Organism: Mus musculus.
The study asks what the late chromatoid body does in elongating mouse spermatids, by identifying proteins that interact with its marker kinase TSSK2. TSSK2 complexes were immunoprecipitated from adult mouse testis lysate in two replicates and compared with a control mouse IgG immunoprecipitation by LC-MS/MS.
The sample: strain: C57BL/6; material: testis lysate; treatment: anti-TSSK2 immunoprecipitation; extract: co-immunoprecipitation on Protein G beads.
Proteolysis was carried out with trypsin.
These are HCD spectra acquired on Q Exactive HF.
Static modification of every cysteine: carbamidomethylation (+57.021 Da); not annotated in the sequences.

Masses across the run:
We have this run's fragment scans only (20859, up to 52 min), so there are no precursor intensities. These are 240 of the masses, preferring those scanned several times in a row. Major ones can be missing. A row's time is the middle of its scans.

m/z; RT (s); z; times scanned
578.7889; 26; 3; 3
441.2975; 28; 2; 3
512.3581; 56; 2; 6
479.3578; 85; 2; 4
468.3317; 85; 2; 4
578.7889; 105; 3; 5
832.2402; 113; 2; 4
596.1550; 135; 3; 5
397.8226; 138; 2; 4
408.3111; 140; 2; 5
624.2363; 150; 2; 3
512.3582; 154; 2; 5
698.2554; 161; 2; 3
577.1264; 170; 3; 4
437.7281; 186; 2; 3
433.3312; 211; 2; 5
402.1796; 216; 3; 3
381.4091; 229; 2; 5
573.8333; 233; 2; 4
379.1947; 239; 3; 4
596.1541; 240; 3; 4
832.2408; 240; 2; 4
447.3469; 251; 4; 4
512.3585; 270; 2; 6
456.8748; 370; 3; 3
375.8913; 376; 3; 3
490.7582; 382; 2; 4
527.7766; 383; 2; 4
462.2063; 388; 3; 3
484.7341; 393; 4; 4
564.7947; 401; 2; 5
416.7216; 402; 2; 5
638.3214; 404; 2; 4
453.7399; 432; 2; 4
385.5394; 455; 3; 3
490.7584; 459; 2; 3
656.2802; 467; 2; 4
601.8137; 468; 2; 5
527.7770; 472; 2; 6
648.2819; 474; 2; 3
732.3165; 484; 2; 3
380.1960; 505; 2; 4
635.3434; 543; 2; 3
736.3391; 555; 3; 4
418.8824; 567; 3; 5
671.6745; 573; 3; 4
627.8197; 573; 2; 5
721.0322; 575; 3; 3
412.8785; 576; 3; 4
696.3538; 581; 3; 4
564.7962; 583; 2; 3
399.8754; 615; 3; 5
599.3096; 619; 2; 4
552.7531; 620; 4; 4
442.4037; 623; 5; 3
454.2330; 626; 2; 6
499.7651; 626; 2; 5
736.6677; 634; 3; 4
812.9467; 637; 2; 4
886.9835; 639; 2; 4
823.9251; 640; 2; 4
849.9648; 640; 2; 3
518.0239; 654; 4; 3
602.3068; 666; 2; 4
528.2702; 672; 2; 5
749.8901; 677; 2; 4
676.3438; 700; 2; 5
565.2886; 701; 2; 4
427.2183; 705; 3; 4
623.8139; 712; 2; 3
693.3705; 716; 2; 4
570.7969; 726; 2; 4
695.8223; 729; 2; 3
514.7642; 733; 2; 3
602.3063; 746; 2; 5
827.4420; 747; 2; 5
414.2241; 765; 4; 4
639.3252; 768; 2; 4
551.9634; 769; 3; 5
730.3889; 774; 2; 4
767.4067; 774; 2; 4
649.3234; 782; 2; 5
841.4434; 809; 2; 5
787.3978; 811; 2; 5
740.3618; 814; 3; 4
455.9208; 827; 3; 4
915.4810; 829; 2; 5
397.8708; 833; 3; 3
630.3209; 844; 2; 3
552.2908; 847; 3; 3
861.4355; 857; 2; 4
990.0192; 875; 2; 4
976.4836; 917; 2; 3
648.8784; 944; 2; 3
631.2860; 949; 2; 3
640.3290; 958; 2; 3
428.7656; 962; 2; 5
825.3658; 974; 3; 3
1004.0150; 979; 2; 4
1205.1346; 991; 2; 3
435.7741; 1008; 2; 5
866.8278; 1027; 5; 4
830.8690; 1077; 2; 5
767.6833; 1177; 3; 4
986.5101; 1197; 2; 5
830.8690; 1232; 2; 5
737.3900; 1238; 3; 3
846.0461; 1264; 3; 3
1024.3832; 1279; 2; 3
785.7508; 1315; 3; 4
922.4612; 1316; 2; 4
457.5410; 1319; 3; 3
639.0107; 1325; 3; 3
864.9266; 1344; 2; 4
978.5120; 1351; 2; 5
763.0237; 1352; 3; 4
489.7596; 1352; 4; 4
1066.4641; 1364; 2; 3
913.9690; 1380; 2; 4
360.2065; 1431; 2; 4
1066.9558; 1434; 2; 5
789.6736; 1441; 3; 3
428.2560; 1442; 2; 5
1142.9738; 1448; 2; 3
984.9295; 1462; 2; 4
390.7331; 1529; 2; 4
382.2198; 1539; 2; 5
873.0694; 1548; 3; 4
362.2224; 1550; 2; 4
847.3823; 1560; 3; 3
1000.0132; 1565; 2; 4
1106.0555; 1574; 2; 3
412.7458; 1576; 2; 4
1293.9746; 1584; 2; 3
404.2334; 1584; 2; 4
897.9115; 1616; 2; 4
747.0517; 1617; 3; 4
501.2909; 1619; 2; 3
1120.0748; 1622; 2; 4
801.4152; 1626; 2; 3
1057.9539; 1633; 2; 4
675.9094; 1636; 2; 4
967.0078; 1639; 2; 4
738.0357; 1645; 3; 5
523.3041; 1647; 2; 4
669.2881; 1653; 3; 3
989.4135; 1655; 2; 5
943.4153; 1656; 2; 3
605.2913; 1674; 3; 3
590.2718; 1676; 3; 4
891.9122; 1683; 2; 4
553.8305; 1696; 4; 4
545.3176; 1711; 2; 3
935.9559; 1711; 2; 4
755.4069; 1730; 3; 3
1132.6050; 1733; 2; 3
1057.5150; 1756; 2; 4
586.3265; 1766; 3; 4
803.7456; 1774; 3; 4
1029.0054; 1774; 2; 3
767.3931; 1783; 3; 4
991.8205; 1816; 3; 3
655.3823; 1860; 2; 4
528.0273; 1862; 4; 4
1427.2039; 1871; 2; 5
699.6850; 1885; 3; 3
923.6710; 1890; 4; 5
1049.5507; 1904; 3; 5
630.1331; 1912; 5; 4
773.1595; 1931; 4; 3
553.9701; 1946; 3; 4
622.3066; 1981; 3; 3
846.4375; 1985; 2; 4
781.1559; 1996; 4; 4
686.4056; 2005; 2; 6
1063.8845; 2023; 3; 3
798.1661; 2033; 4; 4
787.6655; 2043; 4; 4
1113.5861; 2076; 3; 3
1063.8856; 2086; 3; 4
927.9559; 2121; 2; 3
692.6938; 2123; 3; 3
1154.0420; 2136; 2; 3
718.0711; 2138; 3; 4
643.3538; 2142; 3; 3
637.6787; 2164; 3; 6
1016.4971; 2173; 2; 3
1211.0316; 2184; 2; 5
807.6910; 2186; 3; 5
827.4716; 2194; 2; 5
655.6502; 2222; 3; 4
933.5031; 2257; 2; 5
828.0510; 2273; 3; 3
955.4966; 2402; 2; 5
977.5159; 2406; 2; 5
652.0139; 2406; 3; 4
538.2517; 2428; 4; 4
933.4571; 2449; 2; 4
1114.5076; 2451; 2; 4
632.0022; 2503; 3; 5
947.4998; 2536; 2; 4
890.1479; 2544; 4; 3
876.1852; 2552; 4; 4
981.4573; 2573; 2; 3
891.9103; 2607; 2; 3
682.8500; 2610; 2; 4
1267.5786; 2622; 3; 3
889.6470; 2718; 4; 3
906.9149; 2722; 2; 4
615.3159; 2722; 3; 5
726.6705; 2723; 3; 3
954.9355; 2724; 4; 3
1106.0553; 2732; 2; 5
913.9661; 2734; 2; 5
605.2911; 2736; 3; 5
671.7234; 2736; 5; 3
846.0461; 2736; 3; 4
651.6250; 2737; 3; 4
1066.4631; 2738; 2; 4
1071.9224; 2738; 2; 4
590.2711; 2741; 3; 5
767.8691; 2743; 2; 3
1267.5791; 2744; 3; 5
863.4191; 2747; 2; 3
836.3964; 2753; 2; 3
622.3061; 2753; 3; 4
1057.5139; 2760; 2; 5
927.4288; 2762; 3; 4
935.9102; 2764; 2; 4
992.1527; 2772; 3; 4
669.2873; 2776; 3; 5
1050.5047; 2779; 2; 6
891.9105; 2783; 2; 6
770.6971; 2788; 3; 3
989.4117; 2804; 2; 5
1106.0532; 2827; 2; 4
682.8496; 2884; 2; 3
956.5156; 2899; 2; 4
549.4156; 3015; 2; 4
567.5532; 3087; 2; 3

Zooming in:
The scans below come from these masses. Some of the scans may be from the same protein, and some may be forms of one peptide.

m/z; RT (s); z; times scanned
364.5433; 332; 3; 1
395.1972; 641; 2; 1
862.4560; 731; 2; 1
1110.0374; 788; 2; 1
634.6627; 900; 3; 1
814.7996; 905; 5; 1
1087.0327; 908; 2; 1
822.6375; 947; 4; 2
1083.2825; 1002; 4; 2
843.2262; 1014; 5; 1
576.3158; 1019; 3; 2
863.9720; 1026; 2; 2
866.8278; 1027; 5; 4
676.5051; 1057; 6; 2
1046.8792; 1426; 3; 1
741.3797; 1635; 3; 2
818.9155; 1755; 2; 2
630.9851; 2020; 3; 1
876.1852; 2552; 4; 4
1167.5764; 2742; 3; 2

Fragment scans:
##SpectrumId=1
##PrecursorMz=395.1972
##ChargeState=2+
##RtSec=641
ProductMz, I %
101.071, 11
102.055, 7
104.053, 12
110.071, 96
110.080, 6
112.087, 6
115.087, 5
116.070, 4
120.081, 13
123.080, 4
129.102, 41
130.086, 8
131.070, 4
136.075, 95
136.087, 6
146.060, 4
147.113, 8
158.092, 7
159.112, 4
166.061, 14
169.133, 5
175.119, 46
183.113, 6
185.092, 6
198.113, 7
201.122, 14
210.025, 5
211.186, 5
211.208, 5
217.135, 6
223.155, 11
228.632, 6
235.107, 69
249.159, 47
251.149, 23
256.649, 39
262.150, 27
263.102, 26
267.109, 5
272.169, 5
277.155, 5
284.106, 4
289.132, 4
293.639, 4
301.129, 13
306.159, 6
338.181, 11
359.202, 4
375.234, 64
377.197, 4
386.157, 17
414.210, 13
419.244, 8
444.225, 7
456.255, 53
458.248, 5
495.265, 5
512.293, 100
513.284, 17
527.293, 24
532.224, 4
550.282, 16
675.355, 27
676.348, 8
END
Rank 1: EFGPPSR - very strong
Protein: Kinesin-like protein KIF2A (Kif2a, P28740)
Annotation: 175.119 is y1 | 262.150 is y2 | 359.202 is y3 | 456.255 is y4 | 228.632 is y4 2+ | 513.284 is y5 | 158.092 is y1-NH3 | 495.265 is y5-H2O | 102.055 is a1 | 112.087 is imm(R-NH3) | 120.081 is imm(F)

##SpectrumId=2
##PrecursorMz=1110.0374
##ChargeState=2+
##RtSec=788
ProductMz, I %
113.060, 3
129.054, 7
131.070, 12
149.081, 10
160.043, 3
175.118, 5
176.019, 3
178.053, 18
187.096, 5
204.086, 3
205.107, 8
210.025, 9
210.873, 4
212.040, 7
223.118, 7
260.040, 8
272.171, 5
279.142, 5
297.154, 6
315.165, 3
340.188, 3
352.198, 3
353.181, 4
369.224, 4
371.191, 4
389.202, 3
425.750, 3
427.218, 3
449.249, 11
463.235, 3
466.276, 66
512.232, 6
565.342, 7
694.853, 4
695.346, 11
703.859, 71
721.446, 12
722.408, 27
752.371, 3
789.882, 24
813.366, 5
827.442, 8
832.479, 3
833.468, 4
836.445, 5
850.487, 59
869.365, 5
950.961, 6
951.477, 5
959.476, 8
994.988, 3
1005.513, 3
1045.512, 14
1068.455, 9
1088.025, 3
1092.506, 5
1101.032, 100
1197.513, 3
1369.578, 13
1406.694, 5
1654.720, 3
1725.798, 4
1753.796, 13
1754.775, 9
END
Rank 1: ETAPLEGDQQQGDERVPPPR - very strong
Protein: Y-box-binding protein 2 (Ybx2, Q9Z2C8)
Annotation: 175.118 is y1 | 272.171 is y2 | 369.224 is y3 | 466.276 is y4 | 565.342 is y5 | 721.446 is y6 | 850.487 is y7 | 1406.694 is y12 | 703.859 is y12 2+ | 789.882 is y14 2+ | 959.476 is y17 2+ | 994.988 is y18 2+ | 1045.512 is y19 2+ | 813.366 is b8 | 1369.578 is b13 | 1654.720 is b15 | 1753.796 is b16 | 352.198 is y3-NH3 | 449.249 is y4-NH3 | 832.479 is y7-H2O | 833.468 is y7-NH3 | 1005.513 is y9-NH3 | 694.853 is y12-H2O 2+ | 695.346 is y12-NH3 2+ | 752.371 is y13-H2O 2+ | 950.961 is y17-NH3 2+ | 1725.798 is a16 | 1101.032 is parent-H2O 2+ | 340.188 is int PLE | 512.232 is int PLEGD

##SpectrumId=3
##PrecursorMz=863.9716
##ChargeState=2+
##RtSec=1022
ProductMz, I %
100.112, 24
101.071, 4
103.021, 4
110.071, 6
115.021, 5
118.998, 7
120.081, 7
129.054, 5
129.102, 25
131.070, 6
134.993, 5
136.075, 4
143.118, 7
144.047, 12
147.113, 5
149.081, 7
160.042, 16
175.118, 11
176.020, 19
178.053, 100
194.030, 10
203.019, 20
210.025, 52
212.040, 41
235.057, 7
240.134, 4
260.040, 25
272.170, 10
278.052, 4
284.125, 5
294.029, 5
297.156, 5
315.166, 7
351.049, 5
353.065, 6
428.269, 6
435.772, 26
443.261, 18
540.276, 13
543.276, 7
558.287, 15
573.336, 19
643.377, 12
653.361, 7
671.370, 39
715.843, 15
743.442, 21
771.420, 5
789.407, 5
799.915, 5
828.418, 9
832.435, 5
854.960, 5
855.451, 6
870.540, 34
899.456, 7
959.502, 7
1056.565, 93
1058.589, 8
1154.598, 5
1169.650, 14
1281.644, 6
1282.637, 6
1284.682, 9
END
Rank 1: KGEKDIPGLTDTTVPR - very strong
Protein: Small ribosomal subunit protein eS6 (Rps6, P62754)
Annotation: 175.118 is y1 | 272.170 is y2 | 573.336 is y5 | 789.407 is y7 | 959.502 is y9 | 1056.565 is y10 | 1169.650 is y11 | 1284.682 is y12 | 771.420 is y14 2+ | 799.915 is y15 2+ | 315.166 is b3 | 443.261 is b4 | 558.287 is b5 | 671.370 is b6 | 1154.598 is b11 | 297.156 is b3-H2O | 540.276 is b5-H2O | 653.361 is b6-H2O | 643.377 is a6 | 854.960 is parent-H2O 2+ | 855.451 is parent-NH3 2+

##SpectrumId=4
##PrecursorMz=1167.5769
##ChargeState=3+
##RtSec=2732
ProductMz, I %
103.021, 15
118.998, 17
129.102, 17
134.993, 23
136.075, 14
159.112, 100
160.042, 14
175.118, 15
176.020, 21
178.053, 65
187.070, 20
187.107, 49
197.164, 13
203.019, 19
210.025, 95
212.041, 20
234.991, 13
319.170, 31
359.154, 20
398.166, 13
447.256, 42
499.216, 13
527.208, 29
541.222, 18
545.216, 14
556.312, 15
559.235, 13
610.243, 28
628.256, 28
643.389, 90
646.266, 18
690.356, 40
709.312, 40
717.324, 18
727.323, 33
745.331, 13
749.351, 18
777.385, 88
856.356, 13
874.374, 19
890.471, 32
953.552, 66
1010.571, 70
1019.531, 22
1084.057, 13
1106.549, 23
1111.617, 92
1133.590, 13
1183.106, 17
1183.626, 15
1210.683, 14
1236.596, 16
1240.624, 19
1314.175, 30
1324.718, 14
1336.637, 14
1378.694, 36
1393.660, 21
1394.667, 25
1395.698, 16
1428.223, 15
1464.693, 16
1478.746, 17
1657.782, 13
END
Rank 1: SVGDGETVEFDVVEGEKGAEAANVTGPGGVPVKGSR - very strong
Protein: a variant or close relative of Y-box-binding protein 2 (Ybx2, Q9Z2C8)
Annotation: 175.118 is y1 | 319.170 is y3 | 643.389 is y6 | 953.552 is y10 | 1010.571 is y11 | 1111.617 is y12 | 556.312 is y12 2+ | 1210.683 is y13 | 1324.718 is y14 | 1019.531 is y22 2+ | 1084.057 is y23 2+ | 1133.590 is y24 2+ | 1183.106 is y25 2+ | 1240.624 is y26 2+ | 1314.175 is y27 2+ | 1378.694 is y28 2+ | 1428.223 is y29 2+ | 1478.746 is y30 2+ | 1657.782 is y34 2+ | 187.107 is b2 | 359.154 is b4 | 545.216 is b6 | 646.266 is b7 | 745.331 is b8 | 874.374 is b9 | 398.166 is b5-H2O | 527.208 is b6-H2O | 628.256 is b7-H2O | 727.323 is b8-H2O | 856.356 is b9-H2O | 159.112 is a2 | 187.070 is int GE

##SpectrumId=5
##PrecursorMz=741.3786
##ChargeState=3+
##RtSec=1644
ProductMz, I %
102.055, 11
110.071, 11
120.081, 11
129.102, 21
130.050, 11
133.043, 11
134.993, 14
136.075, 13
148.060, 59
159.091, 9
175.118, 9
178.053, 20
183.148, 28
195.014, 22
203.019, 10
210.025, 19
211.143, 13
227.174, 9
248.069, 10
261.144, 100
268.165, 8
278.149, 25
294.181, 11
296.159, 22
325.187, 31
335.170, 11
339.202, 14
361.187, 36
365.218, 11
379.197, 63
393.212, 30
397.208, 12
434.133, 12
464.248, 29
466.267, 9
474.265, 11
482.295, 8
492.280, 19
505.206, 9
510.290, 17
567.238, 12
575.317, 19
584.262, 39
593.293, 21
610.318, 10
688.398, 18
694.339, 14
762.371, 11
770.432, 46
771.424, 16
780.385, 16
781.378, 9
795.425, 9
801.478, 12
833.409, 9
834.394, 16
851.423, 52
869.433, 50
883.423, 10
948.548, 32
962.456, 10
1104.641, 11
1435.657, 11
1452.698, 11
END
Rank 1: QPIAAETSAPINSGDPPTTILE - strong
Protein: Y-box-binding protein 2 (Ybx2, Q9Z2C8)
Annotation: 148.060 is y1 | 261.144 is y2 | 770.432 is y7 | 339.202 is b3 | 610.318 is b6 | 869.433 is b9 | 1452.698 is b15 | 130.050 is y1-H2O | 393.212 is b4-NH3 | 464.248 is b5-NH3 | 593.293 is b6-NH3 | 694.339 is b7-NH3 | 780.385 is b8-H2O | 781.378 is b8-NH3 | 851.423 is b9-H2O | 1435.657 is b15-NH3 | 278.149 is int PPT-H2O | 296.159 is int PPT | 325.187 is int PIN | 397.208 is int PPTT | 510.290 is int PPTTI | 584.262 is int PINSGD | 102.055 is imm(E)

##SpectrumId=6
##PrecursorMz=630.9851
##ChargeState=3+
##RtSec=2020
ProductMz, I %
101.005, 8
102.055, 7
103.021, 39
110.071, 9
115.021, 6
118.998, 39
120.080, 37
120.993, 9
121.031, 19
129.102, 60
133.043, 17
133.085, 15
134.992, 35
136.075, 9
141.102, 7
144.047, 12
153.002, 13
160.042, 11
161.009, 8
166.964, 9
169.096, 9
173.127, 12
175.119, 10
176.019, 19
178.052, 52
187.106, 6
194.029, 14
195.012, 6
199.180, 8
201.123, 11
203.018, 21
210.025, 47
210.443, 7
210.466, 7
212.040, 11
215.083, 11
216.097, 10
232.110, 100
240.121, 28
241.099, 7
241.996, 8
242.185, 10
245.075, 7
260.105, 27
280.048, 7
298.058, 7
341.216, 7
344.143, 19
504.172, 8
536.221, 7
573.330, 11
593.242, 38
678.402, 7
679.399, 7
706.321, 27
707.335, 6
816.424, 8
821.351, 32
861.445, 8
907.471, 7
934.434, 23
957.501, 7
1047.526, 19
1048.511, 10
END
Rank 1: CVEDVLKLIDIGNSCR - very strong
Protein: Kinesin-like protein KIF2A (Kif2a, P28740)
Annotation: 175.119 is y1 | 536.221 is y4 | 593.242 is y5 | 706.321 is y6 | 821.351 is y7 | 934.434 is y8 | 1047.526 is y9 | 816.424 is y14 2+ | 260.105 is b2 | 504.172 is b4 | 957.501 is b8 | 133.043 is a1 | 232.110 is a2 | 344.143 is int VED | 102.055 is imm(E)

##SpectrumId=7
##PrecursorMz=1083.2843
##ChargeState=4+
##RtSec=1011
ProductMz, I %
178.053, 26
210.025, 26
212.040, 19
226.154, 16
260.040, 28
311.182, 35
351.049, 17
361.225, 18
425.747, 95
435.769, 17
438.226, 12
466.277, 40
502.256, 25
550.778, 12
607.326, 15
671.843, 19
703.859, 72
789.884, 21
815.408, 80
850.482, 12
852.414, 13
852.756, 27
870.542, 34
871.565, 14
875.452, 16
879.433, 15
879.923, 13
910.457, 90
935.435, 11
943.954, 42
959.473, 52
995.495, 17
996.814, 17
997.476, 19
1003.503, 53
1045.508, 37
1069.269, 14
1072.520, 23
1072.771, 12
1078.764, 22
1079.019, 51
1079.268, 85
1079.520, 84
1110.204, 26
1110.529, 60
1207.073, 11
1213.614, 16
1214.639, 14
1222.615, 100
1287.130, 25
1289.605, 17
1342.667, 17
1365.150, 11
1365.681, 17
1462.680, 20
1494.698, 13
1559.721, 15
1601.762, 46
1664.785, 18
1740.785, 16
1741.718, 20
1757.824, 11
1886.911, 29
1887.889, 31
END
Against scan 2, this peptide measures about 2111.05 Da heavier. The peaks in common include scan 2's y4, y7, y12 2+, y14 2+, y17 2+ and y19 2+.
Rank 1: GPRPPNQQQPIEGSDGVEPKETAPLEGDQQQGDERVPPPR - strong
Protein: Y-box-binding protein 2 (Ybx2, Q9Z2C8)
Annotation: 466.277 is y4 | 361.225 is y6 2+ | 850.482 is y7 | 425.747 is y7 2+ | 703.859 is y12 2+ | 789.884 is y14 2+ | 959.473 is y17 2+ | 1045.508 is y19 2+ | 1222.615 is y22 2+ | 815.408 is y22 3+ | 1287.130 is y23 2+ | 910.457 is y25 3+ | 1494.698 is y28 2+ | 996.814 is y28 3+ | 311.182 is b3 | 875.452 is b8 | 438.226 is b8 2+ | 1003.503 is b9 | 502.256 is b9 2+ | 550.778 is b10 2+ | 607.326 is b11 2+ | 1342.667 is b12 | 671.843 is b12 2+ | 1601.762 is b15 | 1757.824 is b17 | 879.433 is b17 2+ | 1886.911 is b18 | 943.954 is b18 2+ | 1207.073 is b23 2+ | 1462.680 is b28 2+ | 1740.785 is b33 2+ | 1213.614 is y22-H2O 2+ | 935.435 is b18-NH3 2+ | 1078.764 is parent-H2O 4+ | 1079.019 is parent-NH3 4+ | 226.154 is int PK | 1079.268 is parent-NH3 4+ iso1 | 1079.520 is parent-NH3 4+ iso2

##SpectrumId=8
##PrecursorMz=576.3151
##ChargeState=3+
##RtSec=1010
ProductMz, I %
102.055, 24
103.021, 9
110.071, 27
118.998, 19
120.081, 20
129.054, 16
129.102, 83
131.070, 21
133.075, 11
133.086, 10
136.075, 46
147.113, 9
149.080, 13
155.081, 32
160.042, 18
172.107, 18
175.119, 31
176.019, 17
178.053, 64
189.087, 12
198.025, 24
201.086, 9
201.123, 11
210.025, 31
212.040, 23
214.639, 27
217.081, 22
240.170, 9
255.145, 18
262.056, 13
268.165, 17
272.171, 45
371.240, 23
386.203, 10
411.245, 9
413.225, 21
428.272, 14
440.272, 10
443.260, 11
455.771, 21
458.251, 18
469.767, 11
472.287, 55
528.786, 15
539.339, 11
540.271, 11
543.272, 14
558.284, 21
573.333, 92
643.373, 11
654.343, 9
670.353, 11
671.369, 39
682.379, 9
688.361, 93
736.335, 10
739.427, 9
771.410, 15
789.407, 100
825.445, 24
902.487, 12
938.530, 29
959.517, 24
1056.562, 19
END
Same neutral mass as scan 3, in a different charge state and at about the same time. Shared peaks include that scan's b6, y1, y2, y5, y7, y9, y10 and y14 2+.
Rank 1: KGEKDIPGLTDTTVPR - very strong
Protein: Small ribosomal subunit protein eS6 (Rps6, P62754)
Annotation: 175.119 is y1 | 272.171 is y2 | 371.240 is y3 | 472.287 is y4 | 573.333 is y5 | 688.361 is y6 | 789.407 is y7 | 902.487 is y8 | 959.517 is y9 | 1056.562 is y10 | 528.786 is y10 2+ | 771.410 is y14 2+ | 443.260 is b4 | 558.284 is b5 | 671.369 is b6 | 825.445 is b8 | 413.225 is b8 2+ | 938.530 is b9 | 469.767 is b9 2+ | 255.145 is y2-NH3 | 670.353 is y6-H2O | 386.203 is y7-H2O 2+ | 149.080 is b3-H2O 2+ | 540.271 is b5-H2O | 654.343 is b6-NH3 | 643.373 is a6 | 155.081 is int PG | 189.087 is int TD-CO | 201.123 is int TV | 217.081 is int TD | 268.165 is int IPG | 102.055 is imm(E)

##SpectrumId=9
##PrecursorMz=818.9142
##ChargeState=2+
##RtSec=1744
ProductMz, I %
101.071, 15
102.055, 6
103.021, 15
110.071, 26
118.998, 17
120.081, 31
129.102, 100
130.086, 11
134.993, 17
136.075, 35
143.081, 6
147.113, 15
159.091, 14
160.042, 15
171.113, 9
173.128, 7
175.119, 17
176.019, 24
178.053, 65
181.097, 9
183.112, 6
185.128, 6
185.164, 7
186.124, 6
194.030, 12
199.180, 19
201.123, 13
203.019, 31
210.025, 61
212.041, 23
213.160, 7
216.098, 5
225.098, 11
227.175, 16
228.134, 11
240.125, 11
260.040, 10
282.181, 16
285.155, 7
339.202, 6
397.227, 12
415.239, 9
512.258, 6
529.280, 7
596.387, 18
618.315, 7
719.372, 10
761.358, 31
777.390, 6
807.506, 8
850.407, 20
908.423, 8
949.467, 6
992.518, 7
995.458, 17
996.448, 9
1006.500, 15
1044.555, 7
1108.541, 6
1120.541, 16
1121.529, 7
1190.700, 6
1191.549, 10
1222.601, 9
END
Rank 1: (ac)-MKLNISFPATGCQK - very strong
Protein: Small ribosomal subunit protein eS6 (Rps6, P62754)
Annotation: 147.113 is y1 | 761.358 is y7 | 908.423 is y8 | 995.458 is y9 | 1108.541 is y10 | 1222.601 is y11 | 415.239 is b3 | 529.280 is b4 | 1044.555 is b9 | 129.102 is y1-H2O | 130.086 is y1-NH3 | 397.227 is b3-H2O | 512.258 is b4-NH3 | 101.071 is imm(Q) | 120.081 is imm(F)

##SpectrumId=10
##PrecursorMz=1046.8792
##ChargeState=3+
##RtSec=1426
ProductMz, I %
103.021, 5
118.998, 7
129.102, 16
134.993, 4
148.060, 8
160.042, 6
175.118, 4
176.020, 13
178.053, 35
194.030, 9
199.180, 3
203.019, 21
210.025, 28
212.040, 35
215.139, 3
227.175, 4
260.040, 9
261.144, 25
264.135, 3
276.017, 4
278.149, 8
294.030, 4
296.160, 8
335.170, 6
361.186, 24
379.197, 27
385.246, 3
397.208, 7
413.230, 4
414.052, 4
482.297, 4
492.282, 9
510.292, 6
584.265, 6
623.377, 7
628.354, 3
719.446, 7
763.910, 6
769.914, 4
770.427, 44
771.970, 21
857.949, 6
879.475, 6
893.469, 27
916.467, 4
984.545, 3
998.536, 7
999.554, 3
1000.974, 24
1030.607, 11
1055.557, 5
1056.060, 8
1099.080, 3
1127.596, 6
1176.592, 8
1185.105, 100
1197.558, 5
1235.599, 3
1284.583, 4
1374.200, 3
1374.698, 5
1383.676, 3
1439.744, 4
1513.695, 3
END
Relative to scan 5, the neutral mass is about 916.50 Da heavier. Shared peaks include scan 5's y1, y2 and y7.
Rank 1: RQQPPGPRQPIAAETSAPINSGDPPTTILE - strong
Protein: Y-box-binding protein 2 (Ybx2, Q9Z2C8)
Annotation: 148.060 is y1 | 261.144 is y2 | 770.427 is y7 | 413.230 is b3 | 628.354 is b11 2+ | 763.910 is b14 2+ | 857.949 is b16 2+ | 893.469 is b17 2+ | 998.536 is b19 2+ | 1055.557 is b20 2+ | 1099.080 is b21 2+ | 1127.596 is b22 2+ | 1185.105 is b23 2+ | 1439.744 is b28 2+ | 1176.592 is b23-NH3 2+ | 1374.200 is b27-H2O 2+ | 1374.698 is b27-NH3 2+ | 278.149 is int PPT-H2O | 296.160 is int PPT | 397.208 is int PPTT | 510.292 is int PPTTI | 584.265 is int PINSGD | 623.377 is int PPTTIL | 1056.060 is b20 2+ iso1

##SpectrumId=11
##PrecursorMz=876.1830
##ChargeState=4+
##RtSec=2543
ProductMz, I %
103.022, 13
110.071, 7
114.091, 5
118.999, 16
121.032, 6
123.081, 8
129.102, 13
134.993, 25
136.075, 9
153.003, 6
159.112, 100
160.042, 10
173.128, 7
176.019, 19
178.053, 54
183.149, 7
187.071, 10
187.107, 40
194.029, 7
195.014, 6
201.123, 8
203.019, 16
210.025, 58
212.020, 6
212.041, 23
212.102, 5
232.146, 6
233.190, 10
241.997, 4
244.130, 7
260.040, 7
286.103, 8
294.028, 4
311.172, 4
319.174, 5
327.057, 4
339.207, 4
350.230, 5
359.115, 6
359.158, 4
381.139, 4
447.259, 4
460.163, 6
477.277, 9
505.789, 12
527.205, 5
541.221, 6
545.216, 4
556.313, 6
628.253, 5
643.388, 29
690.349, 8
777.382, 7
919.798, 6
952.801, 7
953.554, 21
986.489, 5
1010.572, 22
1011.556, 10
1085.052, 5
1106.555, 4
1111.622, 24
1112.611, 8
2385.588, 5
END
Rank 1: SVGDGETVEFDVVEGEKGAEAANVTGPGGVPVKGSR as its M+1 isotope - moderate; SVGDGETVEFDVVEGEKGAEAAN(deam)VTGPGGVPVKGSR - very weak
Protein: a variant or close relative of Y-box-binding protein 2 (Ybx2, Q9Z2C8)
Annotation, assuming the first: 319.174 is y3 | 447.259 is y4 | 643.388 is y6 | 953.554 is y10 | 477.277 is y10 2+ | 1010.572 is y11 | 505.789 is y11 2+ | 1111.622 is y12 | 556.313 is y12 2+ | 187.107 is b2 | 244.130 is b3 | 359.158 is b4 | 545.216 is b6 | 527.205 is b6-H2O | 628.253 is b7-H2O | 159.112 is a2 | 212.102 is int GPG | 311.172 is int PGGV

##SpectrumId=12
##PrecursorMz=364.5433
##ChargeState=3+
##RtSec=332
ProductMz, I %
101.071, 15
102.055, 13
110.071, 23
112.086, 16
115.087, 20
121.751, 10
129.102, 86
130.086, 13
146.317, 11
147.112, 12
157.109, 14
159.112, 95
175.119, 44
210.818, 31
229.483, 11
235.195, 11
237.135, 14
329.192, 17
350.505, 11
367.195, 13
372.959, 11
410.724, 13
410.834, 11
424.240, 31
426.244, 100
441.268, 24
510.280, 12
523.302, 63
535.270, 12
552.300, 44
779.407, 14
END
Rank 1: RRQQPPGPR - very strong
Protein: Y-box-binding protein 2 (Ybx2, Q9Z2C8)
Annotation: 175.119 is y1 | 329.192 is y3 | 426.244 is y4 | 523.302 is y5 | 779.407 is y7 | 157.109 is b2 2+ | 441.268 is b3 | 410.724 is b7 2+ | 424.240 is b3-NH3 | 552.300 is b4-NH3 | 510.280 is int RQQP | 101.071 is imm(Q) | 112.086 is imm(R-NH3)

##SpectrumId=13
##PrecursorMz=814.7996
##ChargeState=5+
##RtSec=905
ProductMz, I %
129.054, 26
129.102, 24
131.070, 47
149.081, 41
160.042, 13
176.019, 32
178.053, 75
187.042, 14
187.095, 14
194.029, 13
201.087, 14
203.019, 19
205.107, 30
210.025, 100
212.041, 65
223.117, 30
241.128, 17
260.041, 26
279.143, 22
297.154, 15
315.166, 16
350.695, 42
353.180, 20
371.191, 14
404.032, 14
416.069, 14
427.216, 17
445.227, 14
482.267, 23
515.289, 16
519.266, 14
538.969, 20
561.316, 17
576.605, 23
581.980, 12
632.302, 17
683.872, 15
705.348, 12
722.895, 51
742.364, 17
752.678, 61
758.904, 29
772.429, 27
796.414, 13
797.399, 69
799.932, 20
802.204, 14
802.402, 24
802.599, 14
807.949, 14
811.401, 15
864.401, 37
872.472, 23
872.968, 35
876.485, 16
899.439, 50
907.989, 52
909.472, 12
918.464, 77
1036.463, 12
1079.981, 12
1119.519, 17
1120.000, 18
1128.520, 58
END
Rank 1: FIPRPRPAAPPPM(ox)VAEAPSGGTEPGSEGERAEDSGQRPR - weak
Protein: Y-box-binding protein 2 (Ybx2, Q9Z2C8), if the peptide is right
Annotation: 350.695 is y6 2+ | 864.401 is y16 2+ | 576.605 is y16 3+ | 1036.463 is y20 2+ | 1079.981 is y21 2+ | 1128.520 is y22 2+ | 752.678 is y22 3+ | 722.895 is b13 2+ | 482.267 is b13 3+ | 772.429 is b14 2+ | 515.289 is b14 3+ | 807.949 is b15 2+ | 538.969 is b15 3+ | 872.472 is b16 2+ | 581.980 is b16 3+ | 907.989 is b17 2+ | 797.399 is y7-H2O | 1120.000 is y22-NH3 2+ | 811.401 is parent-NH3 5+ | 371.191 is int VAEA | 872.968 is b16 2+ iso1

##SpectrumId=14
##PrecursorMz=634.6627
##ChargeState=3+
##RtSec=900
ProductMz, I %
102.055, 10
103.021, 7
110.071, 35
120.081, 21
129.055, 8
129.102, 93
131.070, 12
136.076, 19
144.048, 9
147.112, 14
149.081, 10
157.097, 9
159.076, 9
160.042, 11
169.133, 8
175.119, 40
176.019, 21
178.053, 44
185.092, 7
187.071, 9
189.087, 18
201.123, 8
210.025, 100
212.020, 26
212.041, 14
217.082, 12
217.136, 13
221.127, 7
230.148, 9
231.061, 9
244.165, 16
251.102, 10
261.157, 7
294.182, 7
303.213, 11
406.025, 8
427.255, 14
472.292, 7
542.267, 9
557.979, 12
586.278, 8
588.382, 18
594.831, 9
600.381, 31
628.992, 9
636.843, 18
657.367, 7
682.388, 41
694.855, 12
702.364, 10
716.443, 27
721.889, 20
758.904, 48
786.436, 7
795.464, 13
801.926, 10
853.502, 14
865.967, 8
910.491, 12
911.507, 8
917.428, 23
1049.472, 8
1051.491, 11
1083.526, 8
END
Rank 1: N(deam)DTKEDVFVHQTAIKR - strong
Protein: Y-box-binding protein 2 (Ybx2, Q9Z2C8)
Annotation: 175.119 is y1 | 303.213 is y2 | 588.382 is y5 | 716.443 is y6 | 853.502 is y7 | 427.255 is y7 2+ | 657.367 is y11 2+ | 721.889 is y12 2+ | 557.979 is y14 3+ | 231.061 is b2 | 1049.472 is b9 | 628.992 is parent-NH3 3+ | 102.055 is imm(E) | 110.071 is imm(H) | 120.081 is imm(F)

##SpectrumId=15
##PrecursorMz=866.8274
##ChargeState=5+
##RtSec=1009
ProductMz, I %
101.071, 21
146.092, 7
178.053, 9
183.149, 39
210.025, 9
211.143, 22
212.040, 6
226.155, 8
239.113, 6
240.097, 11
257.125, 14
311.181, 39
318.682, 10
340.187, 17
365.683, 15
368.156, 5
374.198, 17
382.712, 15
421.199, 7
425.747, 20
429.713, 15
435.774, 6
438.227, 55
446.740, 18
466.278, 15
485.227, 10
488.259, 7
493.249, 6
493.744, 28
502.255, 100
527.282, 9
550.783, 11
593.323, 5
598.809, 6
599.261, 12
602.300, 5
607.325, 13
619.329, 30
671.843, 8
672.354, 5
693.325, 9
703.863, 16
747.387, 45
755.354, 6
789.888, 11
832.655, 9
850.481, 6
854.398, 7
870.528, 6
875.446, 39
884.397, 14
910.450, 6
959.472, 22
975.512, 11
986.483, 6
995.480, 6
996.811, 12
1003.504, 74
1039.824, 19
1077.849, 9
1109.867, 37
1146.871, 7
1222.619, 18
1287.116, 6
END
Same neutral mass as scan 7, in a different charge state and at about the same time. Recurring here: that scan's y7 2+, y12 2+, y14 2+, y17 2+, y22 2+, y23 2+, y25 3+ and y28 3+.
Rank 1: GPRPPNQQQPIEGSDGVEPKETAPLEGDQQQGDERVPPPR - strong
Protein: Y-box-binding protein 2 (Ybx2, Q9Z2C8)
Annotation: 466.278 is y4 | 850.481 is y7 | 425.747 is y7 2+ | 703.863 is y12 2+ | 789.888 is y14 2+ | 854.398 is y15 2+ | 959.472 is y17 2+ | 1222.619 is y22 2+ | 1287.116 is y23 2+ | 910.450 is y25 3+ | 996.811 is y28 3+ | 1039.824 is y29 3+ | 1109.867 is y31 3+ | 311.181 is b3 | 619.329 is b6 | 747.387 is b7 | 374.198 is b7 2+ | 875.446 is b8 | 438.227 is b8 2+ | 1003.504 is b9 | 502.255 is b9 2+ | 550.783 is b10 2+ | 607.325 is b11 2+ | 671.843 is b12 2+ | 488.259 is b5-NH3 | 602.300 is b6-NH3 | 365.683 is b7-NH3 2+ | 429.713 is b8-NH3 2+ | 986.483 is b9-NH3 | 493.249 is b9-H2O 2+ | 493.744 is b9-NH3 2+ | 598.809 is b11-NH3 2+ | 975.512 is a9 | 183.149 is int PI-CO | 211.143 is int PI | 226.155 is int PK | 257.125 is int QQ | 340.187 is int PIE | 527.282 is int PKETA | 599.261 is int PIEGSD | 693.325 is int PPNQQQ | 101.071 is imm(Q)

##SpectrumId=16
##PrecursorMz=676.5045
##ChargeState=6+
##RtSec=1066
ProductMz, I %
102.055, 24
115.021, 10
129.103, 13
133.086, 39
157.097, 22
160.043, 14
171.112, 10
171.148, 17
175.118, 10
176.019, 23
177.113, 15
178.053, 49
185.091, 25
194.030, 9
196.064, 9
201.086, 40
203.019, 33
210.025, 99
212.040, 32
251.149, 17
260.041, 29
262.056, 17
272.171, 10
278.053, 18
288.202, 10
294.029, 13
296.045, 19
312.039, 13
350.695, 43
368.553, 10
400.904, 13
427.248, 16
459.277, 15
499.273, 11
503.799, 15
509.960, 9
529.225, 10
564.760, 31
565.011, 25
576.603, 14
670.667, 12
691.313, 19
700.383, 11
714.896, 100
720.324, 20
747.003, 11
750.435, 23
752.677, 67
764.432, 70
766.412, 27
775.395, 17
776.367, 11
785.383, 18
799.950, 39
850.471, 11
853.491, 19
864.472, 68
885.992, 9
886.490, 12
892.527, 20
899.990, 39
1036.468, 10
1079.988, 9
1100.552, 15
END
Rank 1: FIPRPRPAAPPPMVAEAPSGGTEPGSEGERAEDSGQRPR - strong
Protein: Y-box-binding protein 2 (Ybx2, Q9Z2C8)
Annotation: 175.118 is y1 | 272.171 is y2 | 700.383 is y6 | 350.695 is y6 2+ | 576.603 is y16 3+ | 1036.468 is y20 2+ | 691.313 is y20 3+ | 1079.988 is y21 2+ | 720.324 is y21 3+ | 752.677 is y22 3+ | 503.799 is b9 2+ | 368.553 is b10 3+ | 400.904 is b11 3+ | 714.896 is b13 2+ | 764.432 is b14 2+ | 509.960 is b14 3+ | 799.950 is b15 2+ | 864.472 is b16 2+ | 899.990 is b17 2+ | 750.435 is b6-NH3 | 459.277 is b8-H2O 2+ | 157.097 is int PS-CO | 171.112 is int VA | 185.091 is int PS | 201.086 is int AE | 529.225 is int PSGGTE | 102.055 is imm(E)

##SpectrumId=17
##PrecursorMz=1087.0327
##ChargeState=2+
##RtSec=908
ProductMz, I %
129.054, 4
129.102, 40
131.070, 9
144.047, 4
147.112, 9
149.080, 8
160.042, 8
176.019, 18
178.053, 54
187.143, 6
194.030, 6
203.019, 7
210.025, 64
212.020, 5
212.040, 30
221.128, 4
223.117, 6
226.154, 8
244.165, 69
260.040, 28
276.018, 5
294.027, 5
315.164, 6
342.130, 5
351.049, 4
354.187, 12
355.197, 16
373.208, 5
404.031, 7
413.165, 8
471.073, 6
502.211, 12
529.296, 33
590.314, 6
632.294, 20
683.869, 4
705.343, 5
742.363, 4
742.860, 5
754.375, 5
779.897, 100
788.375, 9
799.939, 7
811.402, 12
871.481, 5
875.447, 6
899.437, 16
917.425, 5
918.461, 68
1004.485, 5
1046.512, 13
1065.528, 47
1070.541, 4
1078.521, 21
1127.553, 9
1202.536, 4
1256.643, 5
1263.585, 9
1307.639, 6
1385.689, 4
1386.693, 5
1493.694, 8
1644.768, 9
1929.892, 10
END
Rank 1: (carb)-GPRPPNQQQPIEGSDGVEPK - very weak
Protein: Y-box-binding protein 2 (Ybx2, Q9Z2C8), if the peptide is right
Annotation: 147.112 is y1 | 244.165 is y2 | 373.208 is y3 | 529.296 is y5 | 788.375 is y8 | 917.425 is y9 | 1127.553 is y11 | 354.187 is b3 | 1046.512 is b9 | 1256.643 is b11 | 1385.689 is b12 | 1644.768 is b15 | 1929.892 is b18 | 129.102 is y1-H2O | 226.154 is y2-H2O | 355.197 is y3-H2O | 1078.521 is parent-NH3 2+ | 1386.693 is b12 iso1

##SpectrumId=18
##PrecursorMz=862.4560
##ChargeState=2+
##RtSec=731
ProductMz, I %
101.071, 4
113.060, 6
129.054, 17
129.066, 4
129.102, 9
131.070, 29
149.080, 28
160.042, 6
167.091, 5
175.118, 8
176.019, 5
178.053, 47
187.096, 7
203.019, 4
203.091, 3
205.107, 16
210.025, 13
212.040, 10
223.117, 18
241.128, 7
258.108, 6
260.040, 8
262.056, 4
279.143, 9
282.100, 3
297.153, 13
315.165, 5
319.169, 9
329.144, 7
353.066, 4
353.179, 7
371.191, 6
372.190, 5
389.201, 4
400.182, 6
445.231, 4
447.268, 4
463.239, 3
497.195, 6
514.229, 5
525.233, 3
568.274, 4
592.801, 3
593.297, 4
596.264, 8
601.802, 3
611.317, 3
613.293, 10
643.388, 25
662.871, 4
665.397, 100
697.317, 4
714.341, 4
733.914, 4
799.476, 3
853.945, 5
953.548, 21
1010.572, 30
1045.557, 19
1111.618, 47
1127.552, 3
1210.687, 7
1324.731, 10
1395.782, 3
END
Relative to scan 4, the neutral mass is about 1776.81 Da lighter. Recurring here: that scan's y1, y3, y6, y10, y11, y12, y13 and y14.
Rank 1: GAEAANVTGPGGVPVKGSR - very strong
Protein: a variant or close relative of Y-box-binding protein 2 (Ybx2, Q9Z2C8)
Annotation: 175.118 is y1 | 319.169 is y3 | 447.268 is y4 | 643.388 is y6 | 799.476 is y8 | 953.548 is y10 | 1010.572 is y11 | 1111.618 is y12 | 1210.687 is y13 | 1324.731 is y14 | 662.871 is y14 2+ | 129.066 is b2 | 258.108 is b3 | 329.144 is b4 | 400.182 is b5 | 514.229 is b6 | 613.293 is b7 | 714.341 is b8 | 497.195 is b6-NH3 | 596.264 is b7-NH3 | 697.317 is b8-NH3 | 101.071 is a2 | 372.190 is a5 | 853.945 is parent-NH3 2+ | 297.153 is int NVT-H2O | 315.165 is int NVT

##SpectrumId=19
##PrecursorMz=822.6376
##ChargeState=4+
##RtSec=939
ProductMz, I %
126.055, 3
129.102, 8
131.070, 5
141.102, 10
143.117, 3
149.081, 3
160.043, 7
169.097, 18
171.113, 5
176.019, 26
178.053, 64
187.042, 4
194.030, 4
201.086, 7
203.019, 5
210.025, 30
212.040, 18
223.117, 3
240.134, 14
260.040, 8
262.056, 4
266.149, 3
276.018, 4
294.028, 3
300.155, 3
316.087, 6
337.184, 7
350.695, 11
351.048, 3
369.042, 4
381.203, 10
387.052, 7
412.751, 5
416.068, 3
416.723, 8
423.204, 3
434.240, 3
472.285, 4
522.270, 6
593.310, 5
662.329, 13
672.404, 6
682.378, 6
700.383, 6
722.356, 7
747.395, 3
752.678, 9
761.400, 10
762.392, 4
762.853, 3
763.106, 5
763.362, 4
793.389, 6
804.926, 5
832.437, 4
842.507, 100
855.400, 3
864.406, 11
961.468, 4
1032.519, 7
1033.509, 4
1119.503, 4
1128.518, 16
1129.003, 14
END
Compared with scan 16, this peptide measures about 766.46 Da lighter. Recurring here: that scan's y6, y6 2+ and y22 3+.
Rank 1: PAAPPPMVAEAPSGGTEPGSEGERAEDSGQRPR - strong
Protein: Y-box-binding protein 2 (Ybx2, Q9Z2C8)
Annotation: 700.383 is y6 | 350.695 is y6 2+ | 864.406 is y16 2+ | 1128.518 is y22 2+ | 752.678 is y22 3+ | 762.853 is y30 4+ | 169.097 is b2 | 240.134 is b3 | 337.184 is b4 | 434.240 is b5 | 662.329 is b7 | 761.400 is b8 | 832.437 is b9 | 1032.519 is b11 | 682.378 is y6-H2O | 855.400 is y16-H2O 2+ | 1119.503 is y22-H2O 2+ | 141.102 is a2 | 266.149 is int APP | 300.155 is int VAE | 423.204 is int PPPM | 522.270 is int PPPMV | 593.310 is int PPPMVA | 763.106 is y30 4+ iso1 | 763.362 is y30 4+ iso2

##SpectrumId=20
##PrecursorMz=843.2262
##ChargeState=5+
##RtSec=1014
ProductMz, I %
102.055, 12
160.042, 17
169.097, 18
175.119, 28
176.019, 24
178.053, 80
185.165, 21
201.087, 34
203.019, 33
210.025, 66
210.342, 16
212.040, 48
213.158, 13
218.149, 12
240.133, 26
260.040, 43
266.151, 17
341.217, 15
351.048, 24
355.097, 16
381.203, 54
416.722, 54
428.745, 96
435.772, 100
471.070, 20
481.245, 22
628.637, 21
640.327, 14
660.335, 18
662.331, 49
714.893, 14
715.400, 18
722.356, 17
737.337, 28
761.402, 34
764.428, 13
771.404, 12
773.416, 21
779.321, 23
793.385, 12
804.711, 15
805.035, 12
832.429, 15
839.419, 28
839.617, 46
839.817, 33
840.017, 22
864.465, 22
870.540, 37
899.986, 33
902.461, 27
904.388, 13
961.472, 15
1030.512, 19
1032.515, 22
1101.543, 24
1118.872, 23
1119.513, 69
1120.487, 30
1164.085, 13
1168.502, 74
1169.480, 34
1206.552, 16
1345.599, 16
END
Rank 1: FIPRPRPAAPPPMVAEAPSGGTEPGSEGERAEDSGQRPRR as its M+2 isotope - weak
Protein: Y-box-binding protein 2 (Ybx2, Q9Z2C8), if the peptide is right
Annotation: 175.119 is y1 | 428.745 is y7 2+ | 628.637 is y17 3+ | 1206.552 is y23 2+ | 804.711 is y23 3+ | 714.893 is b13 2+ | 764.428 is b14 2+ | 864.465 is b16 2+ | 899.986 is b17 2+ | 1164.085 is b23 2+ | 1118.872 is b33 3+ | 839.419 is parent-NH3 5+ | 102.055 is imm(E) | 715.400 is b13 2+ iso1 | 839.617 is parent-NH3 5+ iso1 | 839.817 is parent-NH3 5+ iso2 | 840.017 is parent-NH3 5+ iso3

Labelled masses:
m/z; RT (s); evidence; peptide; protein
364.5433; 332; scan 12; RRQQPPGPR; Ybx2
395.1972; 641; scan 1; EFGPPSR; Kif2a
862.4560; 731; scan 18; GAEAANVTGPGGVPVKGSR; a variant or close relative of Ybx2
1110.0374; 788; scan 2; ETAPLEGDQQQGDERVPPPR; Ybx2
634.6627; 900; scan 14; N(deam)DTKEDVFVHQTAIKR; Ybx2
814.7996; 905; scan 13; FIPRPRPAAPPPM(ox)VAEAPSGGTEPGSEGERAEDSGQRPR (uncertain); Ybx2, if the peptide is right
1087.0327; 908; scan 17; (carb)-GPRPPNQQQPIEGSDGVEPK (only a guess); Ybx2, if the peptide is right
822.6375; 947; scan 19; PAAPPPMVAEAPSGGTEPGSEGERAEDSGQRPR; Ybx2
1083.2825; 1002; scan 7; GPRPPNQQQPIEGSDGVEPKETAPLEGDQQQGDERVPPPR; Ybx2
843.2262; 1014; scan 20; FIPRPRPAAPPPMVAEAPSGGTEPGSEGERAEDSGQRPRR as its M+2 isotope (uncertain); Ybx2, if the peptide is right
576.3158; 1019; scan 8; KGEKDIPGLTDTTVPR; Rps6
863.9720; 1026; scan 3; KGEKDIPGLTDTTVPR; Rps6
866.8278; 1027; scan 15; GPRPPNQQQPIEGSDGVEPKETAPLEGDQQQGDERVPPPR; Ybx2
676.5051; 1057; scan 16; FIPRPRPAAPPPMVAEAPSGGTEPGSEGERAEDSGQRPR; Ybx2
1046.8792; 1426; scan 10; RQQPPGPRQPIAAETSAPINSGDPPTTILE; Ybx2
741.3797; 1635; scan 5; QPIAAETSAPINSGDPPTTILE; Ybx2
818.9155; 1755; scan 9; (ac)-MKLNISFPATGCQK; Rps6
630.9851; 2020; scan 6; CVEDVLKLIDIGNSCR; Kif2a
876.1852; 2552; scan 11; SVGDGETVEFDVVEGEKGAEAANVTGPGGVPVKGSR as its M+1 isotope (uncertain); a variant or close relative of Ybx2
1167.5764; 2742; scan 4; SVGDGETVEFDVVEGEKGAEAANVTGPGGVPVKGSR; a variant or close relative of Ybx2

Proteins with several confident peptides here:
- Scans 1 and 6: 2 peptides of Kinesin-like protein KIF2A (Kif2a, P28740). These scans cover residues 147-153 and 405-420 of its 705 residues.
- Scans 2, 4, 5, 7, 10, 11, 12, 14, 15, 16, 18 and 19: 10 peptides of Y-box-binding protein 2 (Ybx2, Q9Z2C8) or of its close relatives. Scans 13, 17 and 20 may belong here too.
- Scans 3, 8 and 9: 2 peptides of Small ribosomal subunit protein eS6 (Rps6, P62754). These scans cover residues 1-14 and 116-131 of its 249 residues.